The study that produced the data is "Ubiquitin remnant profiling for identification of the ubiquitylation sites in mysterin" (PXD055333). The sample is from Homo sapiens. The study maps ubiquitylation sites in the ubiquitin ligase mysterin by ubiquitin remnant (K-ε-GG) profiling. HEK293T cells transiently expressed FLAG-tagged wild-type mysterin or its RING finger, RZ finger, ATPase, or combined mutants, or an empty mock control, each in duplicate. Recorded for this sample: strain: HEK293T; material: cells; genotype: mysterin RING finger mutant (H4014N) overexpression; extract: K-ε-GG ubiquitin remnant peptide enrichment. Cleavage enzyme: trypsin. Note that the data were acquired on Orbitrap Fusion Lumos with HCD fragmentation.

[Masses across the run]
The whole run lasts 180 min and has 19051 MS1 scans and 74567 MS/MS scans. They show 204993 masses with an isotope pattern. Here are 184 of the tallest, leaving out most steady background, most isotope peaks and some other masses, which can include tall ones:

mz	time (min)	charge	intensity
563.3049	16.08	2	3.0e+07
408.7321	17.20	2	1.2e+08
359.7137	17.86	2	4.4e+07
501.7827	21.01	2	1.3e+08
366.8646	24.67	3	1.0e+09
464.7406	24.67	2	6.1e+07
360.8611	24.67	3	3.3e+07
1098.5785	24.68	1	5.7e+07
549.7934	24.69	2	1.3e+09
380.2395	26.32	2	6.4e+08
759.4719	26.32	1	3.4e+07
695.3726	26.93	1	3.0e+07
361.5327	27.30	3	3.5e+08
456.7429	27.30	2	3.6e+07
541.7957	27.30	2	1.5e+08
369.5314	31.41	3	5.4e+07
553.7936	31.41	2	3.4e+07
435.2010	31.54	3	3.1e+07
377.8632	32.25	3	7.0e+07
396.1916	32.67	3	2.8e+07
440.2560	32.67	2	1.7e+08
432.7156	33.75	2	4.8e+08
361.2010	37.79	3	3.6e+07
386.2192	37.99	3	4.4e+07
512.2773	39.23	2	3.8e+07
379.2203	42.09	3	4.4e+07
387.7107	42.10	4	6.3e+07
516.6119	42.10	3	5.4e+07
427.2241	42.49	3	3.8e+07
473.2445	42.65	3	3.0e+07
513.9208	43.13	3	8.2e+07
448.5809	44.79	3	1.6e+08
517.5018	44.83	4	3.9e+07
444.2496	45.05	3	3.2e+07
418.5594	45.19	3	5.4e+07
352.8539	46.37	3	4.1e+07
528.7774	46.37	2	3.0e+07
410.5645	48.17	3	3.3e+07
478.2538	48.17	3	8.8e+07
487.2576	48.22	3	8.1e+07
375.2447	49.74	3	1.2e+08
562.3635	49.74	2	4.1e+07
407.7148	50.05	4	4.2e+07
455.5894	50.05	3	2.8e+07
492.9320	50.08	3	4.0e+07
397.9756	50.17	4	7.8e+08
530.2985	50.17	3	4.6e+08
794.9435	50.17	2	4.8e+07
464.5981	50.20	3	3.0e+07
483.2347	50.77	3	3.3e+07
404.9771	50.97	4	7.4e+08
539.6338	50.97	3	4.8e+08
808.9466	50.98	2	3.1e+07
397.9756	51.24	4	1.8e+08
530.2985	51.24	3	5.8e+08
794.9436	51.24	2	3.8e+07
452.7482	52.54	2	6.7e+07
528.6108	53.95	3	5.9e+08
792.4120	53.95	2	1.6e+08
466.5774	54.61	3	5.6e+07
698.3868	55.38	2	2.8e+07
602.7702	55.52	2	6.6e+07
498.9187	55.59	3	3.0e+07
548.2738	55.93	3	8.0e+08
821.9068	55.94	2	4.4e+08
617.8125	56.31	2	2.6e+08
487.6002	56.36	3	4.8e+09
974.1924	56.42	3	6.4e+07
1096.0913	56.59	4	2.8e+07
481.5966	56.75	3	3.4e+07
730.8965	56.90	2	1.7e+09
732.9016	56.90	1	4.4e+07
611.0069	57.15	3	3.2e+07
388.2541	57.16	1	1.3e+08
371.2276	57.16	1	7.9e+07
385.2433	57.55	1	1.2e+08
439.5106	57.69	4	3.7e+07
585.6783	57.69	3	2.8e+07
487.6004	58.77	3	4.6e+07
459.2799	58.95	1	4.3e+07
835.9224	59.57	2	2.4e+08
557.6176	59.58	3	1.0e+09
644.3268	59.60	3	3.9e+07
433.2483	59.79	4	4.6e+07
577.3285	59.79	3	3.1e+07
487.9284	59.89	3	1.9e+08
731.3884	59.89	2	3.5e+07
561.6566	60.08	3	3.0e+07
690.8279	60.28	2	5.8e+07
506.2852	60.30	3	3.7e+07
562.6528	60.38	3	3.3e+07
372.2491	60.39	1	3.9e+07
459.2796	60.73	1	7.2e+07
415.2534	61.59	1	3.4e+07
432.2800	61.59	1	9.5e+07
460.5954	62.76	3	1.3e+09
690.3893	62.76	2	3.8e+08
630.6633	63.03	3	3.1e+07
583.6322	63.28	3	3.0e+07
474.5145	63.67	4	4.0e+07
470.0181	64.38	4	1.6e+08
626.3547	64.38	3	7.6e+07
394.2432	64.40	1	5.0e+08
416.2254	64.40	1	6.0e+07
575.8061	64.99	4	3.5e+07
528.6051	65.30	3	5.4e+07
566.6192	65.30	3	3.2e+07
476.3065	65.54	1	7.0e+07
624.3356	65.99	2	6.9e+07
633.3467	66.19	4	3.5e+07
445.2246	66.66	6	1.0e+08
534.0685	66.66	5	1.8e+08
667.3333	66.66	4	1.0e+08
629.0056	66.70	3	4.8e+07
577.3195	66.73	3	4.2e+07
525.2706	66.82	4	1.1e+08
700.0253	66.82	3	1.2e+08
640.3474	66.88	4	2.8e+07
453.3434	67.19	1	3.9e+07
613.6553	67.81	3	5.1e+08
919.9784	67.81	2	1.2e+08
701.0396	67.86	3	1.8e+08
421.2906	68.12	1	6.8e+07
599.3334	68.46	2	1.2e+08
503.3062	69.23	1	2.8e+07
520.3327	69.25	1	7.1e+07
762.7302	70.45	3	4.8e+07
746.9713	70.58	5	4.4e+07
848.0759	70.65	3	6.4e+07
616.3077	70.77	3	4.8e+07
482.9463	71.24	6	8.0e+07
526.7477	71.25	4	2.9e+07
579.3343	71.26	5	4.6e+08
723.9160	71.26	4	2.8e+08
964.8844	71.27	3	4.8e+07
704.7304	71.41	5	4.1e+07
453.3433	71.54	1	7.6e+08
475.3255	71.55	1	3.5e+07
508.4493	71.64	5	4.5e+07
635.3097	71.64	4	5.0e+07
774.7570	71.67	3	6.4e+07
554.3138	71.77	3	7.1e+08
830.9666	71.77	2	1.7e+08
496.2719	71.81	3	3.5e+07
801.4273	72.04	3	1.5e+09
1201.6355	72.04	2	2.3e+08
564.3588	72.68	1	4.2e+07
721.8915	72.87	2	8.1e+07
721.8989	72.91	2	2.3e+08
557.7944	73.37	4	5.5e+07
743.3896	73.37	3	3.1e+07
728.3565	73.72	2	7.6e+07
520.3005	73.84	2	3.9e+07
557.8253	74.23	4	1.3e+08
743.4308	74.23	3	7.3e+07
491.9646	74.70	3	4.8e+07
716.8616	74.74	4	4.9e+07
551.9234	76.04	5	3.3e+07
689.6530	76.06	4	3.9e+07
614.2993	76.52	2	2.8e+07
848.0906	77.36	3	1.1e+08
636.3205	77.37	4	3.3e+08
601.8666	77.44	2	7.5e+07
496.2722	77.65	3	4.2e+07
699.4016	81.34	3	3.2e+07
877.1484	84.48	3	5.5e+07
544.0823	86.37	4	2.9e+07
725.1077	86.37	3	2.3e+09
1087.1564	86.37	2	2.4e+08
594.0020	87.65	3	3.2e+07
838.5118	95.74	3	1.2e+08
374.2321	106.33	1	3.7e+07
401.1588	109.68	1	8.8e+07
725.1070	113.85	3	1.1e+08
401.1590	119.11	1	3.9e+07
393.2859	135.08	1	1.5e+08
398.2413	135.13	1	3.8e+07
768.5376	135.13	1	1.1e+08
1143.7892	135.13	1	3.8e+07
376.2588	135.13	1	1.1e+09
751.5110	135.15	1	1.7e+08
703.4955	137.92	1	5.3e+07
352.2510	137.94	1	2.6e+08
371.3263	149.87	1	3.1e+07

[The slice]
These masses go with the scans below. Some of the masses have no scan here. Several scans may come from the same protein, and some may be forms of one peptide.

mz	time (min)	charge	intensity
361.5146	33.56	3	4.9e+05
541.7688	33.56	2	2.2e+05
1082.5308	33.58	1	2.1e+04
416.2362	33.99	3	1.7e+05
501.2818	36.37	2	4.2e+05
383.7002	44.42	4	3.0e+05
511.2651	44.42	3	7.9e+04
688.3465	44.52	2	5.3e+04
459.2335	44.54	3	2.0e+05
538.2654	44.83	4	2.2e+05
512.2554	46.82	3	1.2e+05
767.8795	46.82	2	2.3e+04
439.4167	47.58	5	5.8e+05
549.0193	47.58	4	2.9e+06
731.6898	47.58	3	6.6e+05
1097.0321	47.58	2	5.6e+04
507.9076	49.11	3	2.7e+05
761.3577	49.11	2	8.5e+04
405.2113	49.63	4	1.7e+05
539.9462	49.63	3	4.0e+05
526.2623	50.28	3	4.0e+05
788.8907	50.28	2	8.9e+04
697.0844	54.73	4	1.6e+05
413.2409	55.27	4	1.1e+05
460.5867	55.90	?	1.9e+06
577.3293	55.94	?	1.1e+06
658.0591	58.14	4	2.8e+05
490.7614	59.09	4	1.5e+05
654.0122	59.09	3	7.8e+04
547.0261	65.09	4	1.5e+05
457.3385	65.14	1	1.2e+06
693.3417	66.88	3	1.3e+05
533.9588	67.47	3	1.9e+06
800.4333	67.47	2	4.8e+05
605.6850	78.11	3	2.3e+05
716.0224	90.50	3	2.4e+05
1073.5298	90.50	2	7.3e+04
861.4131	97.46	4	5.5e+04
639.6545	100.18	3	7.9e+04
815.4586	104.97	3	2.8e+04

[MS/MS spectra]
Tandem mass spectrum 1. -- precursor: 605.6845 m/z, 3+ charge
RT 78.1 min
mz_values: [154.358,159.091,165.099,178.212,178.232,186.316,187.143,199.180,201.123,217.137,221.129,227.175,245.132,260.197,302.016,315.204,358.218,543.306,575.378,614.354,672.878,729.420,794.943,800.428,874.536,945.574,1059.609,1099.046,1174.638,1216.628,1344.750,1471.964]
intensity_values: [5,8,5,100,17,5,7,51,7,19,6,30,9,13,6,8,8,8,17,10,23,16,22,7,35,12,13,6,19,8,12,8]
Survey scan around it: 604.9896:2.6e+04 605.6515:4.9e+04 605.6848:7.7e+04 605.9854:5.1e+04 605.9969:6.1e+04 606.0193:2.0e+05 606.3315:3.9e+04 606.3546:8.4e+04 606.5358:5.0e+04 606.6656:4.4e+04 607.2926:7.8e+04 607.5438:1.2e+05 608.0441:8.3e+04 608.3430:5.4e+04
Sequences that fit:
1. LLMLGLDNAGK[GG]TTILK	99%
Assignments:
260.197 → y2
187.143 → y3^2
575.378 → y5
874.536 → y7
945.574 → y8
1059.609 → y9
1174.638 → y10
1344.750 → y12
672.878 → y12^2
729.420 → y13^2
794.943 → y14^2
227.175 → b2
358.218 → b3
199.180 → a2
217.137 → internal LM-CO
245.132 → internal LM

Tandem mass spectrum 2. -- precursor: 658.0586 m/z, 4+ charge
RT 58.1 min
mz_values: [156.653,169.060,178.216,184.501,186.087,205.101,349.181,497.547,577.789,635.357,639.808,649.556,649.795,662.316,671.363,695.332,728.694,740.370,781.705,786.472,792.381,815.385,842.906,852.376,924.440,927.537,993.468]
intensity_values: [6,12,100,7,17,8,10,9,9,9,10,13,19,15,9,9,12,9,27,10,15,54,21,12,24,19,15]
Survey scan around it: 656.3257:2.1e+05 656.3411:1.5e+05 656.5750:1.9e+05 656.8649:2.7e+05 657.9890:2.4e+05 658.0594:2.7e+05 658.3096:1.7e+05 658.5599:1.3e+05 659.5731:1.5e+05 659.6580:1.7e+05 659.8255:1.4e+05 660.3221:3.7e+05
Sequences that fit:
1. GQTC[Carbamidomethyl]VVHYTGMLEDGKK[GG]FDSSR	50%
2. GQTC[Carbamidomethyl]VVHYTGMLEDGK[GG]KFDSSR	40%
Assignments for the leading candidate:
349.181 → y3
792.381 → y13^2
842.906 → y14^2
924.440 → y15^2
662.316 → y16^3
695.332 → y17^3
781.705 → y19^3
815.385 → y20^3
186.087 → b2
169.060 → b2-NH3

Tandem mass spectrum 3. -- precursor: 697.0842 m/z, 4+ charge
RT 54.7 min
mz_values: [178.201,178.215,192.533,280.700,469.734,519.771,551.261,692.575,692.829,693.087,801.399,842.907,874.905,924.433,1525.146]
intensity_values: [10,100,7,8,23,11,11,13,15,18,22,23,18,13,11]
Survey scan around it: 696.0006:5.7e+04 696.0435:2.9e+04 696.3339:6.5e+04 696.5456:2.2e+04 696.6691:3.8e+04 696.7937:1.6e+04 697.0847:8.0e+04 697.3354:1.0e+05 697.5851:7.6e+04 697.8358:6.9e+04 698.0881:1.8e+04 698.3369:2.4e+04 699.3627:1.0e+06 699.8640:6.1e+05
Sequences that fit:
1. RGQTC[Carbamidomethyl]VVHYTGMLEDGK[GG]KFDSSR	35%
2. RGQTC[Carbamidomethyl]VVHYTGMLEDGKK[GG]FDSSR	25%
Assignments for the leading candidate:
519.771 → y8^2
842.907 → y14^2
924.433 → y15^2
801.399 → b7
469.734 → b8^2
551.261 → b9^2
692.575 → precursor-H2O^4
692.829 → precursor-NH3^4

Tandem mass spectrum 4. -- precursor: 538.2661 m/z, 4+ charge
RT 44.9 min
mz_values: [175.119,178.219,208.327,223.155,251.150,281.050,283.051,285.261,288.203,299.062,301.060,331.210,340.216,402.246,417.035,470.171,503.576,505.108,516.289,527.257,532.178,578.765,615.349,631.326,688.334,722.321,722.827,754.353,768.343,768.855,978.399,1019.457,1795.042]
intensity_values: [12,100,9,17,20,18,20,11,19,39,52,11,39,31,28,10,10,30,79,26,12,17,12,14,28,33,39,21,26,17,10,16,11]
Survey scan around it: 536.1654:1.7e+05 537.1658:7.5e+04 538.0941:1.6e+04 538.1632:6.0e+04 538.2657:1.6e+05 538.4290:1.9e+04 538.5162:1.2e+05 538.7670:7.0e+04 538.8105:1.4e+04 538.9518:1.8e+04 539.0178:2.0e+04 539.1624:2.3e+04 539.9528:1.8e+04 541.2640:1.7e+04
Sequences that fit:
1. HIK[GG]TLSEAHEDC[Carbamidomethyl]VNNIR	99%
Assignments:
175.119 → y1
288.203 → y2
402.246 → y3
516.289 → y4
1019.457 → y8
578.765 → y9^2
722.321 → y12^2
251.150 → b2
688.334 → b11^2
768.343 → b12^2
223.155 → a2
722.827 → y12^2 13C

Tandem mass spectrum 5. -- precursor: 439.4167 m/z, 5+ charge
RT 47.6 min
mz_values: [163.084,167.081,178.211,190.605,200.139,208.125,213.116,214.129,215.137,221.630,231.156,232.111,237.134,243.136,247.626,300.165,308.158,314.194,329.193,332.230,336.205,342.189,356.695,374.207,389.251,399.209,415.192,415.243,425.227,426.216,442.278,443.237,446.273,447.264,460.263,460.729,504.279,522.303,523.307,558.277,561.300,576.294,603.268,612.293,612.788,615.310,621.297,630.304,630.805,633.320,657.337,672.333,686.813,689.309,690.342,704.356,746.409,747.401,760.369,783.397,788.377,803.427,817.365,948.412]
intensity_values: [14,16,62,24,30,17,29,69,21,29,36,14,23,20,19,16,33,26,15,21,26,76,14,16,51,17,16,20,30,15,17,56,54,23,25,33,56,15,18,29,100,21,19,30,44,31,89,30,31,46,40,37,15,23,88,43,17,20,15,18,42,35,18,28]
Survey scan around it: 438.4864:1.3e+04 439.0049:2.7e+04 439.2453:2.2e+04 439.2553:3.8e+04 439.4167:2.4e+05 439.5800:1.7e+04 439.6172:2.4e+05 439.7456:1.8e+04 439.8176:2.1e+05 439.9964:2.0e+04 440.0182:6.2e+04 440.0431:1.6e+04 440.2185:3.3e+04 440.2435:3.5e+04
Sequences that fit:
1. RGQTC[Carbamidomethyl]VVHYTGMLEDGK[GG]K	90%
2. RGQTC[Carbamidomethyl]VVHYTGMLEDGKK[GG]	10%
Assignments for the leading candidate:
389.251 → y2
446.273 → y3
561.300 → y4
690.342 → y5
803.427 → y6
214.129 → b2
342.189 → b3
443.237 → b4
603.268 → b5
630.304 → b11^2
672.333 → y5-H2O
163.084 → b3-NH3^2
425.227 → b4-H2O
213.116 → b4-H2O^2
783.397 → b7-H2O
460.729 → b8-H2O^2
621.297 → b11-H2O^2
686.813 → b12-H2O^2
314.194 → a3
415.243 → a4
215.137 → internal LE-CO
237.134 → internal VH
243.136 → internal LE
300.165 → internal GK[GG]
336.205 → internal VVH
415.192 → internal DGK[GG]
630.805 → b11^2 13C

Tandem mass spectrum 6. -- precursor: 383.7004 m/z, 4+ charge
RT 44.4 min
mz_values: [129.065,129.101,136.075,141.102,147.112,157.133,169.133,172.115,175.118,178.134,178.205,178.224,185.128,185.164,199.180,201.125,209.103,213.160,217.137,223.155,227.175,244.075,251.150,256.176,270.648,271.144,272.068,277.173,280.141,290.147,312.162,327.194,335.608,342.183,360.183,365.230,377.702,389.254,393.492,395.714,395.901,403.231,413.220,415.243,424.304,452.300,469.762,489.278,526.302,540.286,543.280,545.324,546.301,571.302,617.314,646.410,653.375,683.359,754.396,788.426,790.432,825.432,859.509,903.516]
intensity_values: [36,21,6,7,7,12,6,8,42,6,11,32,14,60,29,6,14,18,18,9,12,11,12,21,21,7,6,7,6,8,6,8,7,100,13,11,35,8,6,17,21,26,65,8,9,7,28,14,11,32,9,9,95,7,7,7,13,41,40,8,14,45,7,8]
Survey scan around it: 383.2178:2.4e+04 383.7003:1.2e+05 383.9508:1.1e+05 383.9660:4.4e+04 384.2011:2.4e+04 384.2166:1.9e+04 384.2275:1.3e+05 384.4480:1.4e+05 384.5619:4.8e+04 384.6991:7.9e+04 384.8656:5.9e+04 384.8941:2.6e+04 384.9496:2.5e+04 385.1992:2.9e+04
Sequences that fit:
1. EC[Carbamidomethyl]PK[GG]IHIHIDR	99%
Assignments:
175.118 → y1
290.147 → y2
403.231 → y3
540.286 → y4
270.648 → y4^2
653.375 → y5
327.194 → y5^2
790.432 → y6
395.714 → y6^2
903.516 → y7
272.068 → b2-H2O
Apparently also in the isolation window: VLIAAHGNSLR, 3+, precursor 384.23. Ions: b2 213.160, y4 489.278, y5 546.301, y6 683.359, y7 754.396, y8 825.432

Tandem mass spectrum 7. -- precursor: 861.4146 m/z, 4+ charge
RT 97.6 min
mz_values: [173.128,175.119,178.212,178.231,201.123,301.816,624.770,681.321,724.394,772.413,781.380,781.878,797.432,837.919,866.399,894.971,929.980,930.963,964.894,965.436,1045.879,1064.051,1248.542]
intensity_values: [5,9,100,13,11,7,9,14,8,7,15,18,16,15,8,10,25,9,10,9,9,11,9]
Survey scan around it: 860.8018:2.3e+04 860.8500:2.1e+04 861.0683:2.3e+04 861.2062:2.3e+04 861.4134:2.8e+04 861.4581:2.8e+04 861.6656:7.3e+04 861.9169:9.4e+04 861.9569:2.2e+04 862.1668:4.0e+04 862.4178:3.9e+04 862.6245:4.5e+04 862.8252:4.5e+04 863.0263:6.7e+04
Sequences that fit:
1. GLADK[GG]QGPEEC[Carbamidomethyl]DAVALLSLINSC[Carbamidomethyl]DHFVVDR	60%
Assignments:
175.119 → y1
772.413 → y6
1248.542 → y10
624.770 → y10^2
681.321 → y11^2
781.380 → y13^2
837.919 → y14^2
929.980 → y16^2
781.878 → y13^2 13C

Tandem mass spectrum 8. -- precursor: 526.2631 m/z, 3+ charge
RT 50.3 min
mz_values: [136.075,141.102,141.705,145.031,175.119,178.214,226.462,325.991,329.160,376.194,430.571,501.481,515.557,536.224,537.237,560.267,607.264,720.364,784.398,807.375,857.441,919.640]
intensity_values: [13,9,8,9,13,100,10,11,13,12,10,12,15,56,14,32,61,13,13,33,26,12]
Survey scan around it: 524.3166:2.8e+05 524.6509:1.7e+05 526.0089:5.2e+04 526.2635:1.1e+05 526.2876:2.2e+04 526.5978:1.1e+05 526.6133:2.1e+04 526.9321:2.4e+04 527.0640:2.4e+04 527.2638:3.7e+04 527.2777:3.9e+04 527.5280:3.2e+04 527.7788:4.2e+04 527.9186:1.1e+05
Sequences that fit:
1. TK[GG]DTPLSLAC[Carbamidomethyl]SGGR	99%
Assignments:
175.119 → y1
376.194 → y4
536.224 → y5
607.264 → y6
807.375 → y8
560.267 → b4
329.160 → b5^2
857.441 → b7

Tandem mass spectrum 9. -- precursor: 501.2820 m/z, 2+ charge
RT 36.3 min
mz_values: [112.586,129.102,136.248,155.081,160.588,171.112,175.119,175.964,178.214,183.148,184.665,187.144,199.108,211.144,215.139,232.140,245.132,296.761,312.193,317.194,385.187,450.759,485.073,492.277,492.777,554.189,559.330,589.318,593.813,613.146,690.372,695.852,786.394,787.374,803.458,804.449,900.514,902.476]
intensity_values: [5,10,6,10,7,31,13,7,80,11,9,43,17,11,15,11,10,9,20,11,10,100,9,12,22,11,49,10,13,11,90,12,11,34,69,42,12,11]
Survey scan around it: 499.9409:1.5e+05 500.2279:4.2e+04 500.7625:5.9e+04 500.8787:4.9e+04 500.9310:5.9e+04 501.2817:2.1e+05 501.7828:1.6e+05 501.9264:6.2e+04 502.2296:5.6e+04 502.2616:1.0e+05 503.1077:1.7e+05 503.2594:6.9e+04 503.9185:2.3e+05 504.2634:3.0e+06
Sequences that fit:
1. TPLMK[GG]AAR	99%
Assignments:
175.119 → y1
317.194 → y3
559.330 → y4
690.372 → y5
803.458 → y6
900.514 → y7
450.759 → y7^2
199.108 → b2
312.193 → b3
171.112 → a2
492.277 → precursor-H2O^2
183.148 → internal PL-CO
211.144 → internal PL
245.132 → internal LM

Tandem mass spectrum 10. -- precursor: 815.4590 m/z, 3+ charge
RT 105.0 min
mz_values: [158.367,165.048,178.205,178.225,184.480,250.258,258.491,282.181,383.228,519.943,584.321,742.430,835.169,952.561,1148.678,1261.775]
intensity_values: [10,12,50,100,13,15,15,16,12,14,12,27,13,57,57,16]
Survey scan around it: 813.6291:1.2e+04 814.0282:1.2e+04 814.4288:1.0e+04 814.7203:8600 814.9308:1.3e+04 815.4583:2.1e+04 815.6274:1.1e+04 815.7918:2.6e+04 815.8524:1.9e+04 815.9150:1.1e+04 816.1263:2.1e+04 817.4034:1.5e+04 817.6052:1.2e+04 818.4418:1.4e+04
Sequences that fit:
1. VSITFDPFLYLPVPLPQK[GG]QK	60%
Assignments:
742.430 → y5
952.561 → y7
1148.678 → y9
1261.775 → y10
282.181 → b3-H2O
383.228 → b4-H2O

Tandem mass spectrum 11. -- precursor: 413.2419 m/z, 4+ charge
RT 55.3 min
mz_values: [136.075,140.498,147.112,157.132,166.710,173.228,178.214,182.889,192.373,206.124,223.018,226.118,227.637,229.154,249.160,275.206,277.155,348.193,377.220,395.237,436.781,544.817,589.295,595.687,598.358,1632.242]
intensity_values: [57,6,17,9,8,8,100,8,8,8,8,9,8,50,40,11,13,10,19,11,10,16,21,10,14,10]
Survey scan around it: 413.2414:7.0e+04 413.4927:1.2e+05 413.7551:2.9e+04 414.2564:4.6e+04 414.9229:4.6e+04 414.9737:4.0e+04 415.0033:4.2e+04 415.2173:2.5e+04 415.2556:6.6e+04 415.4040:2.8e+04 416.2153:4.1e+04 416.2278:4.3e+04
Sequences that fit:
1. YIATITDK[GG]ELLKK	95%
Assignments:
147.112 → y1
275.206 → y2
436.781 → y6^2
544.817 → y8^2
277.155 → b2
348.193 → b3
249.160 → a2
598.358 → internal K[GG]ELL
136.075 → imm. Y

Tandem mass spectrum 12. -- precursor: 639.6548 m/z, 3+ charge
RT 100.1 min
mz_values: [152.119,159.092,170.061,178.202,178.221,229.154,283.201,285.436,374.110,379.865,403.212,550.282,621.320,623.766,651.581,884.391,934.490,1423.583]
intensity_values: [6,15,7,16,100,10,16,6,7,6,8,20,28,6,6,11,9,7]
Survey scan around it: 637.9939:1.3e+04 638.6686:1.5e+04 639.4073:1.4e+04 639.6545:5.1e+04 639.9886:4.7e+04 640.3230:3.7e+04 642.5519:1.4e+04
Sequences that fit:
1. WPVDAWEVAK[GG]AFMPR	90%
Assignments:
403.212 → y3
550.282 → y4
621.320 → y5
934.490 → y7
884.391 → b7
159.092 → imm. W

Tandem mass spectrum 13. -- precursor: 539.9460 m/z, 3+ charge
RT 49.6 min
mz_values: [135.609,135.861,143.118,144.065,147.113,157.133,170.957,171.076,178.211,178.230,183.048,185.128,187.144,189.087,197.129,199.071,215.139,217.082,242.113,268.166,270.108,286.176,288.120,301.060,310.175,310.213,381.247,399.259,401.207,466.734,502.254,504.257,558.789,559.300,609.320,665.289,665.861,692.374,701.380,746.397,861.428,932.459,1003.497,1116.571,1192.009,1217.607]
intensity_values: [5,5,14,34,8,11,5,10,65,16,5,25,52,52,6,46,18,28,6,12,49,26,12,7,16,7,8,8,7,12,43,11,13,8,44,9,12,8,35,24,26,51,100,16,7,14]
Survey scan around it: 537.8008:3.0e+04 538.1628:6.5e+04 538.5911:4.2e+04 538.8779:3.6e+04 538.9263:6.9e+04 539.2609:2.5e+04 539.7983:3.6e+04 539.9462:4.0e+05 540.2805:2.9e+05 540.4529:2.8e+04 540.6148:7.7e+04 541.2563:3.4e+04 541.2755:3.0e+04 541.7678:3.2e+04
Sequences that fit:
1. DTALTIAADK[GG]GHYK	99%
Assignments:
147.113 → y1
310.175 → y2
504.257 → y4
746.397 → y5
861.428 → y6
932.459 → y7
466.734 → y7^2
1003.497 → y8
1116.571 → y9
558.789 → y9^2
609.320 → y10^2
665.861 → y11^2
701.380 → y12^2
217.082 → b2
288.120 → b3
401.207 → b4
502.254 → b5
692.374 → y12-H2O^2
199.071 → b2-H2O
270.108 → b3-H2O
189.087 → a2
157.133 → internal AL-CO
185.128 → internal AL
187.144 → internal LT-CO
197.129 → internal LT-H2O
215.139 → internal LT
268.166 → internal TAL-H2O
286.176 → internal TAL
399.259 → internal ALTI

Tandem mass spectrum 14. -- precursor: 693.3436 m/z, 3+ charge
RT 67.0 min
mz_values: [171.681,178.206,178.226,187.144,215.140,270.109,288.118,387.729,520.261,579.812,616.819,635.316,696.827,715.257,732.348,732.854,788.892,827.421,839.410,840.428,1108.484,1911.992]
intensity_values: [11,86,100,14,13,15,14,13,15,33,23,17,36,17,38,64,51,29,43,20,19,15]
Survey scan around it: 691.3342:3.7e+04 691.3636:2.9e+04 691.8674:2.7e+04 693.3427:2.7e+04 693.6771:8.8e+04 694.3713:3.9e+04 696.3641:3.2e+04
Sequences that fit:
1. ESALTLAC[Carbamidomethyl]YK[GG]GHLDMVR	99%
Assignments:
520.261 → y4
827.421 → y7
616.819 → y9^2
696.827 → y10^2
732.348 → y11^2
788.892 → y12^2
839.410 → y13^2
288.118 → b3
270.109 → b3-H2O
732.854 → y11^2 13C

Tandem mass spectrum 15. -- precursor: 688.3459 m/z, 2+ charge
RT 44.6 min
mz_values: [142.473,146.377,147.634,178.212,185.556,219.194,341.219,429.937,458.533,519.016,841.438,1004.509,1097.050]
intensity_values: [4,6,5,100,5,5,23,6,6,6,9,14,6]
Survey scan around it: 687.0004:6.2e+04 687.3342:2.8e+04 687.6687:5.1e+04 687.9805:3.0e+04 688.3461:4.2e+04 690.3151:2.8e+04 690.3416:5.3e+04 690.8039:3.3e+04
Sequences that fit:
1. EK[GG]YGINTDPPK	90%
Assignments:
341.219 → y3
841.438 → y8
1004.509 → y9

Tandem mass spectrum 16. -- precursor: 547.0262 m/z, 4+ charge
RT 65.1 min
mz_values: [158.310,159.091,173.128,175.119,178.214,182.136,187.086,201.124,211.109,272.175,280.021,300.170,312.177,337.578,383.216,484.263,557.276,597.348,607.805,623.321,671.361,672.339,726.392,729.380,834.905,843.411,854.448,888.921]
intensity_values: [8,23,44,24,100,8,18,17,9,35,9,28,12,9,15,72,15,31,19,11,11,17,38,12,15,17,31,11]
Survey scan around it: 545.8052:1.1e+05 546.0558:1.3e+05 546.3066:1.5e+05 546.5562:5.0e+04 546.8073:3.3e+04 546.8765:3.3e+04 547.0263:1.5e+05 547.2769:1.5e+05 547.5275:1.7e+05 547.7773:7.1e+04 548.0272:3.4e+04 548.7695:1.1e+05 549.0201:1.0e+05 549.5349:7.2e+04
Sequences that fit:
1. LWSLDNK[GG]TC[Carbamidomethyl]VQEITAHR	99%
Assignments:
175.119 → y1
312.177 → y2
383.216 → y3
484.263 → y4
597.348 → y5
726.392 → y6
854.448 → y7
557.276 → y9^2
607.805 → y10^2
843.411 → y13^2
300.170 → b2
834.905 → y13-NH3^2
272.175 → a2
173.128 → internal SL-CO
201.124 → internal SL
159.091 → imm. W

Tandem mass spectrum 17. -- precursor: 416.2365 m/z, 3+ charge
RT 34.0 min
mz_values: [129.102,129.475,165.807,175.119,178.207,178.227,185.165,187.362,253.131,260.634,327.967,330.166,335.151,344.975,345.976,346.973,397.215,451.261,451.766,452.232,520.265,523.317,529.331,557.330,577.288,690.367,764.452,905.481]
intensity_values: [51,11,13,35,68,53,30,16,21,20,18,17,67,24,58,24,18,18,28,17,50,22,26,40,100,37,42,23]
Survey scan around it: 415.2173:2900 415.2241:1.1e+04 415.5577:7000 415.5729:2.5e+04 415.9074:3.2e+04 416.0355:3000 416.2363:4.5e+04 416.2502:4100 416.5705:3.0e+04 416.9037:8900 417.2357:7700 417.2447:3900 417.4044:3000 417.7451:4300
Sequences that fit:
1. KVTEVIK[GG]C[Carbamidomethyl]R	99%
Assignments:
175.119 → y1
335.151 → y2
577.288 → y3
690.367 → y4
557.330 → b5
529.331 → a5
330.166 → internal VTE

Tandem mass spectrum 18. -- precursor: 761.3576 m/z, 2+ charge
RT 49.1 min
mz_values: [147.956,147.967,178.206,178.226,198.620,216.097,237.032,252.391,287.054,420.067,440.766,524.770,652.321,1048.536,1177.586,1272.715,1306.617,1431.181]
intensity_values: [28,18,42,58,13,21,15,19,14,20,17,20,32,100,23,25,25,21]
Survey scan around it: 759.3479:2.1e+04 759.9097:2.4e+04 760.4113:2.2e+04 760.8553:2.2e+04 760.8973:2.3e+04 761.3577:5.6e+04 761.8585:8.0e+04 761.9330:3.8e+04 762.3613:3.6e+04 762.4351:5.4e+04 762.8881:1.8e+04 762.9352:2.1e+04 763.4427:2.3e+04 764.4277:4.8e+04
Sequences that fit:
1. SQEEPGK[GG]GSFWR	90%
Assignments:
652.321 → y5
1048.536 → y8
524.770 → y8^2
1177.586 → y9
1306.617 → y10
216.097 → b2

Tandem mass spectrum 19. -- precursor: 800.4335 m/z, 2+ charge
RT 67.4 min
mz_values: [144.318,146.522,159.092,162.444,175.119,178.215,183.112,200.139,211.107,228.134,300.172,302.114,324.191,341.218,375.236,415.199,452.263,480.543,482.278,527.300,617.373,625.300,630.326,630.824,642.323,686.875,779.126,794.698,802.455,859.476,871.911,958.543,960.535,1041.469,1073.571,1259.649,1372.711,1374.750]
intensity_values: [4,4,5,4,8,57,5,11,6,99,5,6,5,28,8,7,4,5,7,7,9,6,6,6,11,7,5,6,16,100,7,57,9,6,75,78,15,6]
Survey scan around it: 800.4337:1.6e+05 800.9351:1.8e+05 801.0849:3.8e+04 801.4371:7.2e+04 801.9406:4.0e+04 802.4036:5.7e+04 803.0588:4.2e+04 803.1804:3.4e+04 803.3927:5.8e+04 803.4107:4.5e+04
Sequences that fit:
1. LNIWDVGGQK[GG]SLR	99%
Assignments:
175.119 → y1
375.236 → y3
617.373 → y4
802.455 → y6
859.476 → y7
958.543 → y8
1073.571 → y9
1259.649 → y10
630.326 → y10^2
686.875 → y11^2
228.134 → b2
341.218 → b3
527.300 → b4
642.323 → b5
211.107 → b2-NH3
324.191 → b3-NH3
625.300 → b5-NH3
200.139 → a2
300.172 → internal IW
302.114 → internal WD
415.199 → internal IWD
159.092 → imm. W
630.824 → y10^2 13C

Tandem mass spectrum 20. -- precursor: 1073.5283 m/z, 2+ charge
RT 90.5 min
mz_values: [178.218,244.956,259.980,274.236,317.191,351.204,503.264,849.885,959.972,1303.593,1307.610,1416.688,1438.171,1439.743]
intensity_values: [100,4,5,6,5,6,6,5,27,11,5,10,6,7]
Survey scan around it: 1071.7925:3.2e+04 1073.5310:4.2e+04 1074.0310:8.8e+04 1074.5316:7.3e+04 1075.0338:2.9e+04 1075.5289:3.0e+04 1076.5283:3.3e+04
Sequences that fit:
1. NLPYK[GG]ITAEEMYDIFGK	90%
Assignments:
351.204 → y3
1303.593 → y11
1416.688 → y12
959.972 → y15^2
503.264 → internal PYK[GG]

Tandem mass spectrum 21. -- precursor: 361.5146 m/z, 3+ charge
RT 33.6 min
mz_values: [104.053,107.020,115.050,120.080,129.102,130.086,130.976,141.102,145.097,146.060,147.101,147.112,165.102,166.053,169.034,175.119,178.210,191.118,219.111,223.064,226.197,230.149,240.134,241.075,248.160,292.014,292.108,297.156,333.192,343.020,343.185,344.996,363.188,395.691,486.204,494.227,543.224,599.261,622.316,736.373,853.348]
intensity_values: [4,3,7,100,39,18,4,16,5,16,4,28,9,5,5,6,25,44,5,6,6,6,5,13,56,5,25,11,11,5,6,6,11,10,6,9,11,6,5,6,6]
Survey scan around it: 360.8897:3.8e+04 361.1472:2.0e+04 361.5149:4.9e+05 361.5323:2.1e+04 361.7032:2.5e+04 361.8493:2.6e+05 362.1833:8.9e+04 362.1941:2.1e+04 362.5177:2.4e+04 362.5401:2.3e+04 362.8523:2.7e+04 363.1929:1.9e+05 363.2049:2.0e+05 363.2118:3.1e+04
Sequences that fit:
1. AFQK[GG]MDTK	99%
Assignments:
147.112 → y1
248.160 → y2
363.188 → y3
494.227 → y4
736.373 → y5
219.111 → b2
129.102 → y1-H2O
130.086 → y1-NH3
230.149 → y2-H2O
191.118 → a2
104.053 → imm. M
120.080 → imm. F

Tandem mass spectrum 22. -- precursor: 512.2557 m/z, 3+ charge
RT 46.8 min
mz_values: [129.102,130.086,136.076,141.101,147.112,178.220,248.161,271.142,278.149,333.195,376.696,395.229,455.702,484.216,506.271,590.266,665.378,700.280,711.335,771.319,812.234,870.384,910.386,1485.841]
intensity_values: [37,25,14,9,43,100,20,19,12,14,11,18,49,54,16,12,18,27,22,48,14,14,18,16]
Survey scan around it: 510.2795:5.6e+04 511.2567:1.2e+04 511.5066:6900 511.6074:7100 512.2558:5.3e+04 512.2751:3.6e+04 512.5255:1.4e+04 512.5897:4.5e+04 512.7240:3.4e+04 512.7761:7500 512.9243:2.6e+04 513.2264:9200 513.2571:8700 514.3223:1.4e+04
Sequences that fit:
1. IK[GG]ATHVAFDC[Carbamidomethyl]MK	99%
Assignments:
147.112 → y1
278.149 → y2
700.280 → y5
771.319 → y6
870.384 → y7
590.266 → y10^2
711.335 → y11^2
665.378 → b5
333.195 → b5^2
129.102 → y1-H2O
130.086 → y1-NH3

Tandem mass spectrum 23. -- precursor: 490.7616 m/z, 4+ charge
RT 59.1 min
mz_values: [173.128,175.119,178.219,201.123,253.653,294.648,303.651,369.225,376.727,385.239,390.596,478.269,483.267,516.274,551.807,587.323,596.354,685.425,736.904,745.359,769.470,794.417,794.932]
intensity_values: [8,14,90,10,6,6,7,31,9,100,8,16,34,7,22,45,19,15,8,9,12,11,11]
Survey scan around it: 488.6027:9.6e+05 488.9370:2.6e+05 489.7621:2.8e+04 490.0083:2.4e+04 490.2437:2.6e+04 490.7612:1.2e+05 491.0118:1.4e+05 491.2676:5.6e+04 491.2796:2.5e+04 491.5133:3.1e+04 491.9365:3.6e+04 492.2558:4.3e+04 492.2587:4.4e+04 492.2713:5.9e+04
Sequences that fit:
1. LSTADGK[GG]AFADPEVLRR	99%
Assignments:
175.119 → y1
769.470 → y6
385.239 → y6^2
478.269 → y8^2
551.807 → y9^2
587.323 → y10^2
736.904 → y12^2
794.417 → y13^2
201.123 → b2
376.727 → y6-NH3^2
173.128 → a2

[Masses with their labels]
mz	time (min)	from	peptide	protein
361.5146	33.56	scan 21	AFQK[GG]MDTK	SF3B6
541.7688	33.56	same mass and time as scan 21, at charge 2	AFQK[GG]MDTK	SF3B6
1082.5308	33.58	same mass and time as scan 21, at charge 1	AFQK[GG]MDTK	SF3B6
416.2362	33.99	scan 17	KVTEVIK[GG]C[Carbamidomethyl]R	CXorf38
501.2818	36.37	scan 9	TPLMK[GG]AAR	ANKHD1 (or a close relative)
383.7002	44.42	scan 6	EC[Carbamidomethyl]PK[GG]IHIHIDR	AGPAT5
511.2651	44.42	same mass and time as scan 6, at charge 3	EC[Carbamidomethyl]PK[GG]IHIHIDR	AGPAT5
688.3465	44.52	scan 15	EK[GG]YGINTDPPK	SF3B6
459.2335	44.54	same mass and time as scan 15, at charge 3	EK[GG]YGINTDPPK	SF3B6
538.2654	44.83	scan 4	HIK[GG]TLSEAHEDC[Carbamidomethyl]VNNIR	DCAF10
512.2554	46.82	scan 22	IK[GG]ATHVAFDC[Carbamidomethyl]MK	AGPAT5
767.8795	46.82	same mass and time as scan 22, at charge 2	IK[GG]ATHVAFDC[Carbamidomethyl]MK	AGPAT5
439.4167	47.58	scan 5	RGQTC[Carbamidomethyl]VVHYTGMLEDGK[GG]K (site uncertain)	FKBP1A
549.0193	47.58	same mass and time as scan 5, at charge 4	RGQTC[Carbamidomethyl]VVHYTGMLEDGK[GG]K (site uncertain)	FKBP1A
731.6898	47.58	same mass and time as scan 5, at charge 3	RGQTC[Carbamidomethyl]VVHYTGMLEDGK[GG]K (site uncertain)	FKBP1A
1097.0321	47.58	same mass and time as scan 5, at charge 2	RGQTC[Carbamidomethyl]VVHYTGMLEDGK[GG]K (site uncertain)	FKBP1A
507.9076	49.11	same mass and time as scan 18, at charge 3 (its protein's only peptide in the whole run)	SQEEPGK[GG]GSFWR	FOXK1 (or a close relative) (rests on one peptide)
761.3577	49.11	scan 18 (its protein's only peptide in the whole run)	SQEEPGK[GG]GSFWR	FOXK1 (or a close relative) (rests on one peptide)
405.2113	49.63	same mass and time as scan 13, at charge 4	DTALTIAADK[GG]GHYK	ANKHD1 (or a close relative)
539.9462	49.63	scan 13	DTALTIAADK[GG]GHYK	ANKHD1 (or a close relative)
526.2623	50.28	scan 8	TK[GG]DTPLSLAC[Carbamidomethyl]SGGR	ANKHD1 (or a close relative)
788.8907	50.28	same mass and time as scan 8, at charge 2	TK[GG]DTPLSLAC[Carbamidomethyl]SGGR	ANKHD1 (or a close relative)
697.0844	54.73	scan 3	RGQTC[Carbamidomethyl]VVHYTGMLEDGK[GG]KFDSSR (only a guess)	FKBP1A, if the peptide is right
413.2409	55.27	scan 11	YIATITDK[GG]ELLKK	ANKHD1
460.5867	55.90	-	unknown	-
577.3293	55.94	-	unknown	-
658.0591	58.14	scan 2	GQTC[Carbamidomethyl]VVHYTGMLEDGKK[GG]FDSSR (site uncertain)	FKBP1A
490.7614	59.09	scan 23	LSTADGK[GG]AFADPEVLRR	ANKHD1 (or a close relative)
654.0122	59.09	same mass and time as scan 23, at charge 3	LSTADGK[GG]AFADPEVLRR	ANKHD1 (or a close relative)
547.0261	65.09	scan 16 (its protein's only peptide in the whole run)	LWSLDNK[GG]TC[Carbamidomethyl]VQEITAHR	STRN4 (rests on one peptide)
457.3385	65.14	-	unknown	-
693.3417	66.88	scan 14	ESALTLAC[Carbamidomethyl]YK[GG]GHLDMVR	ANKHD1
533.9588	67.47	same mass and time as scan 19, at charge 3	LNIWDVGGQK[GG]SLR	ARL2
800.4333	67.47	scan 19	LNIWDVGGQK[GG]SLR	ARL2
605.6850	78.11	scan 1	LLMLGLDNAGK[GG]TTILK	ARL2
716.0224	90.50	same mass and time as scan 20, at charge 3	NLPYK[GG]ITAEEMYDIFGK	SF3B6
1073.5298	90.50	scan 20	NLPYK[GG]ITAEEMYDIFGK	SF3B6
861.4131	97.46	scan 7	GLADK[GG]QGPEEC[Carbamidomethyl]DAVALLSLINSC[Carbamidomethyl]DHFVVDR (uncertain)	CXorf38, if the peptide is right
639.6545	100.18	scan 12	WPVDAWEVAK[GG]AFMPR	CXorf38
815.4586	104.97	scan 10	VSITFDPFLYLPVPLPQK[GG]QK (uncertain)	USP19, if the peptide is right

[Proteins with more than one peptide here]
- Scans 1 and 19: 2 peptides of ADP-ribosylation factor-like protein 2 (ARL2, P36404). These scans cover residues 19-34 and 62-74 of its 184 residues.
- Scans 2 and 5: 2 peptides of Peptidyl-prolyl cis-trans isomerase FKBP1A (FKBP1A, P62942). These scans cover residues 19-41 of its 108 residues. Scan 3 may belong here too.
- Scans 6 and 22: 2 peptides of 1-acyl-sn-glycerol-3-phosphate acyltransferase epsilon (AGPAT5, Q9NUQ2). These scans cover residues 208-219 and 254-264 of its 364 residues.
- Scans 8, 9, 11, 13, 14 and 23: 6 peptides of Ankyrin repeat and KH domain-containing protein 1 (ANKHD1, Q8IWZ3). These scans cover residues 158-174, 373-389, 603-610, 1121-1134, 1293-1306 and 1393-1405 of its 2542 residues. 4 of the peptides could also come from a close relative.
- Scans 12 and 17: 2 peptides of Uncharacterized protein CXorf38 (CXorf38, Q8TB03). These scans cover residues 108-122 and 154-162 of its 319 residues. Scan 7 may belong here too.
- Scans 15, 20 and 21: 3 peptides of Splicing factor 3B subunit 6 (SF3B6, Q9Y3B4). These scans cover residues 25-41, 97-104 and 115-125 of its 125 residues.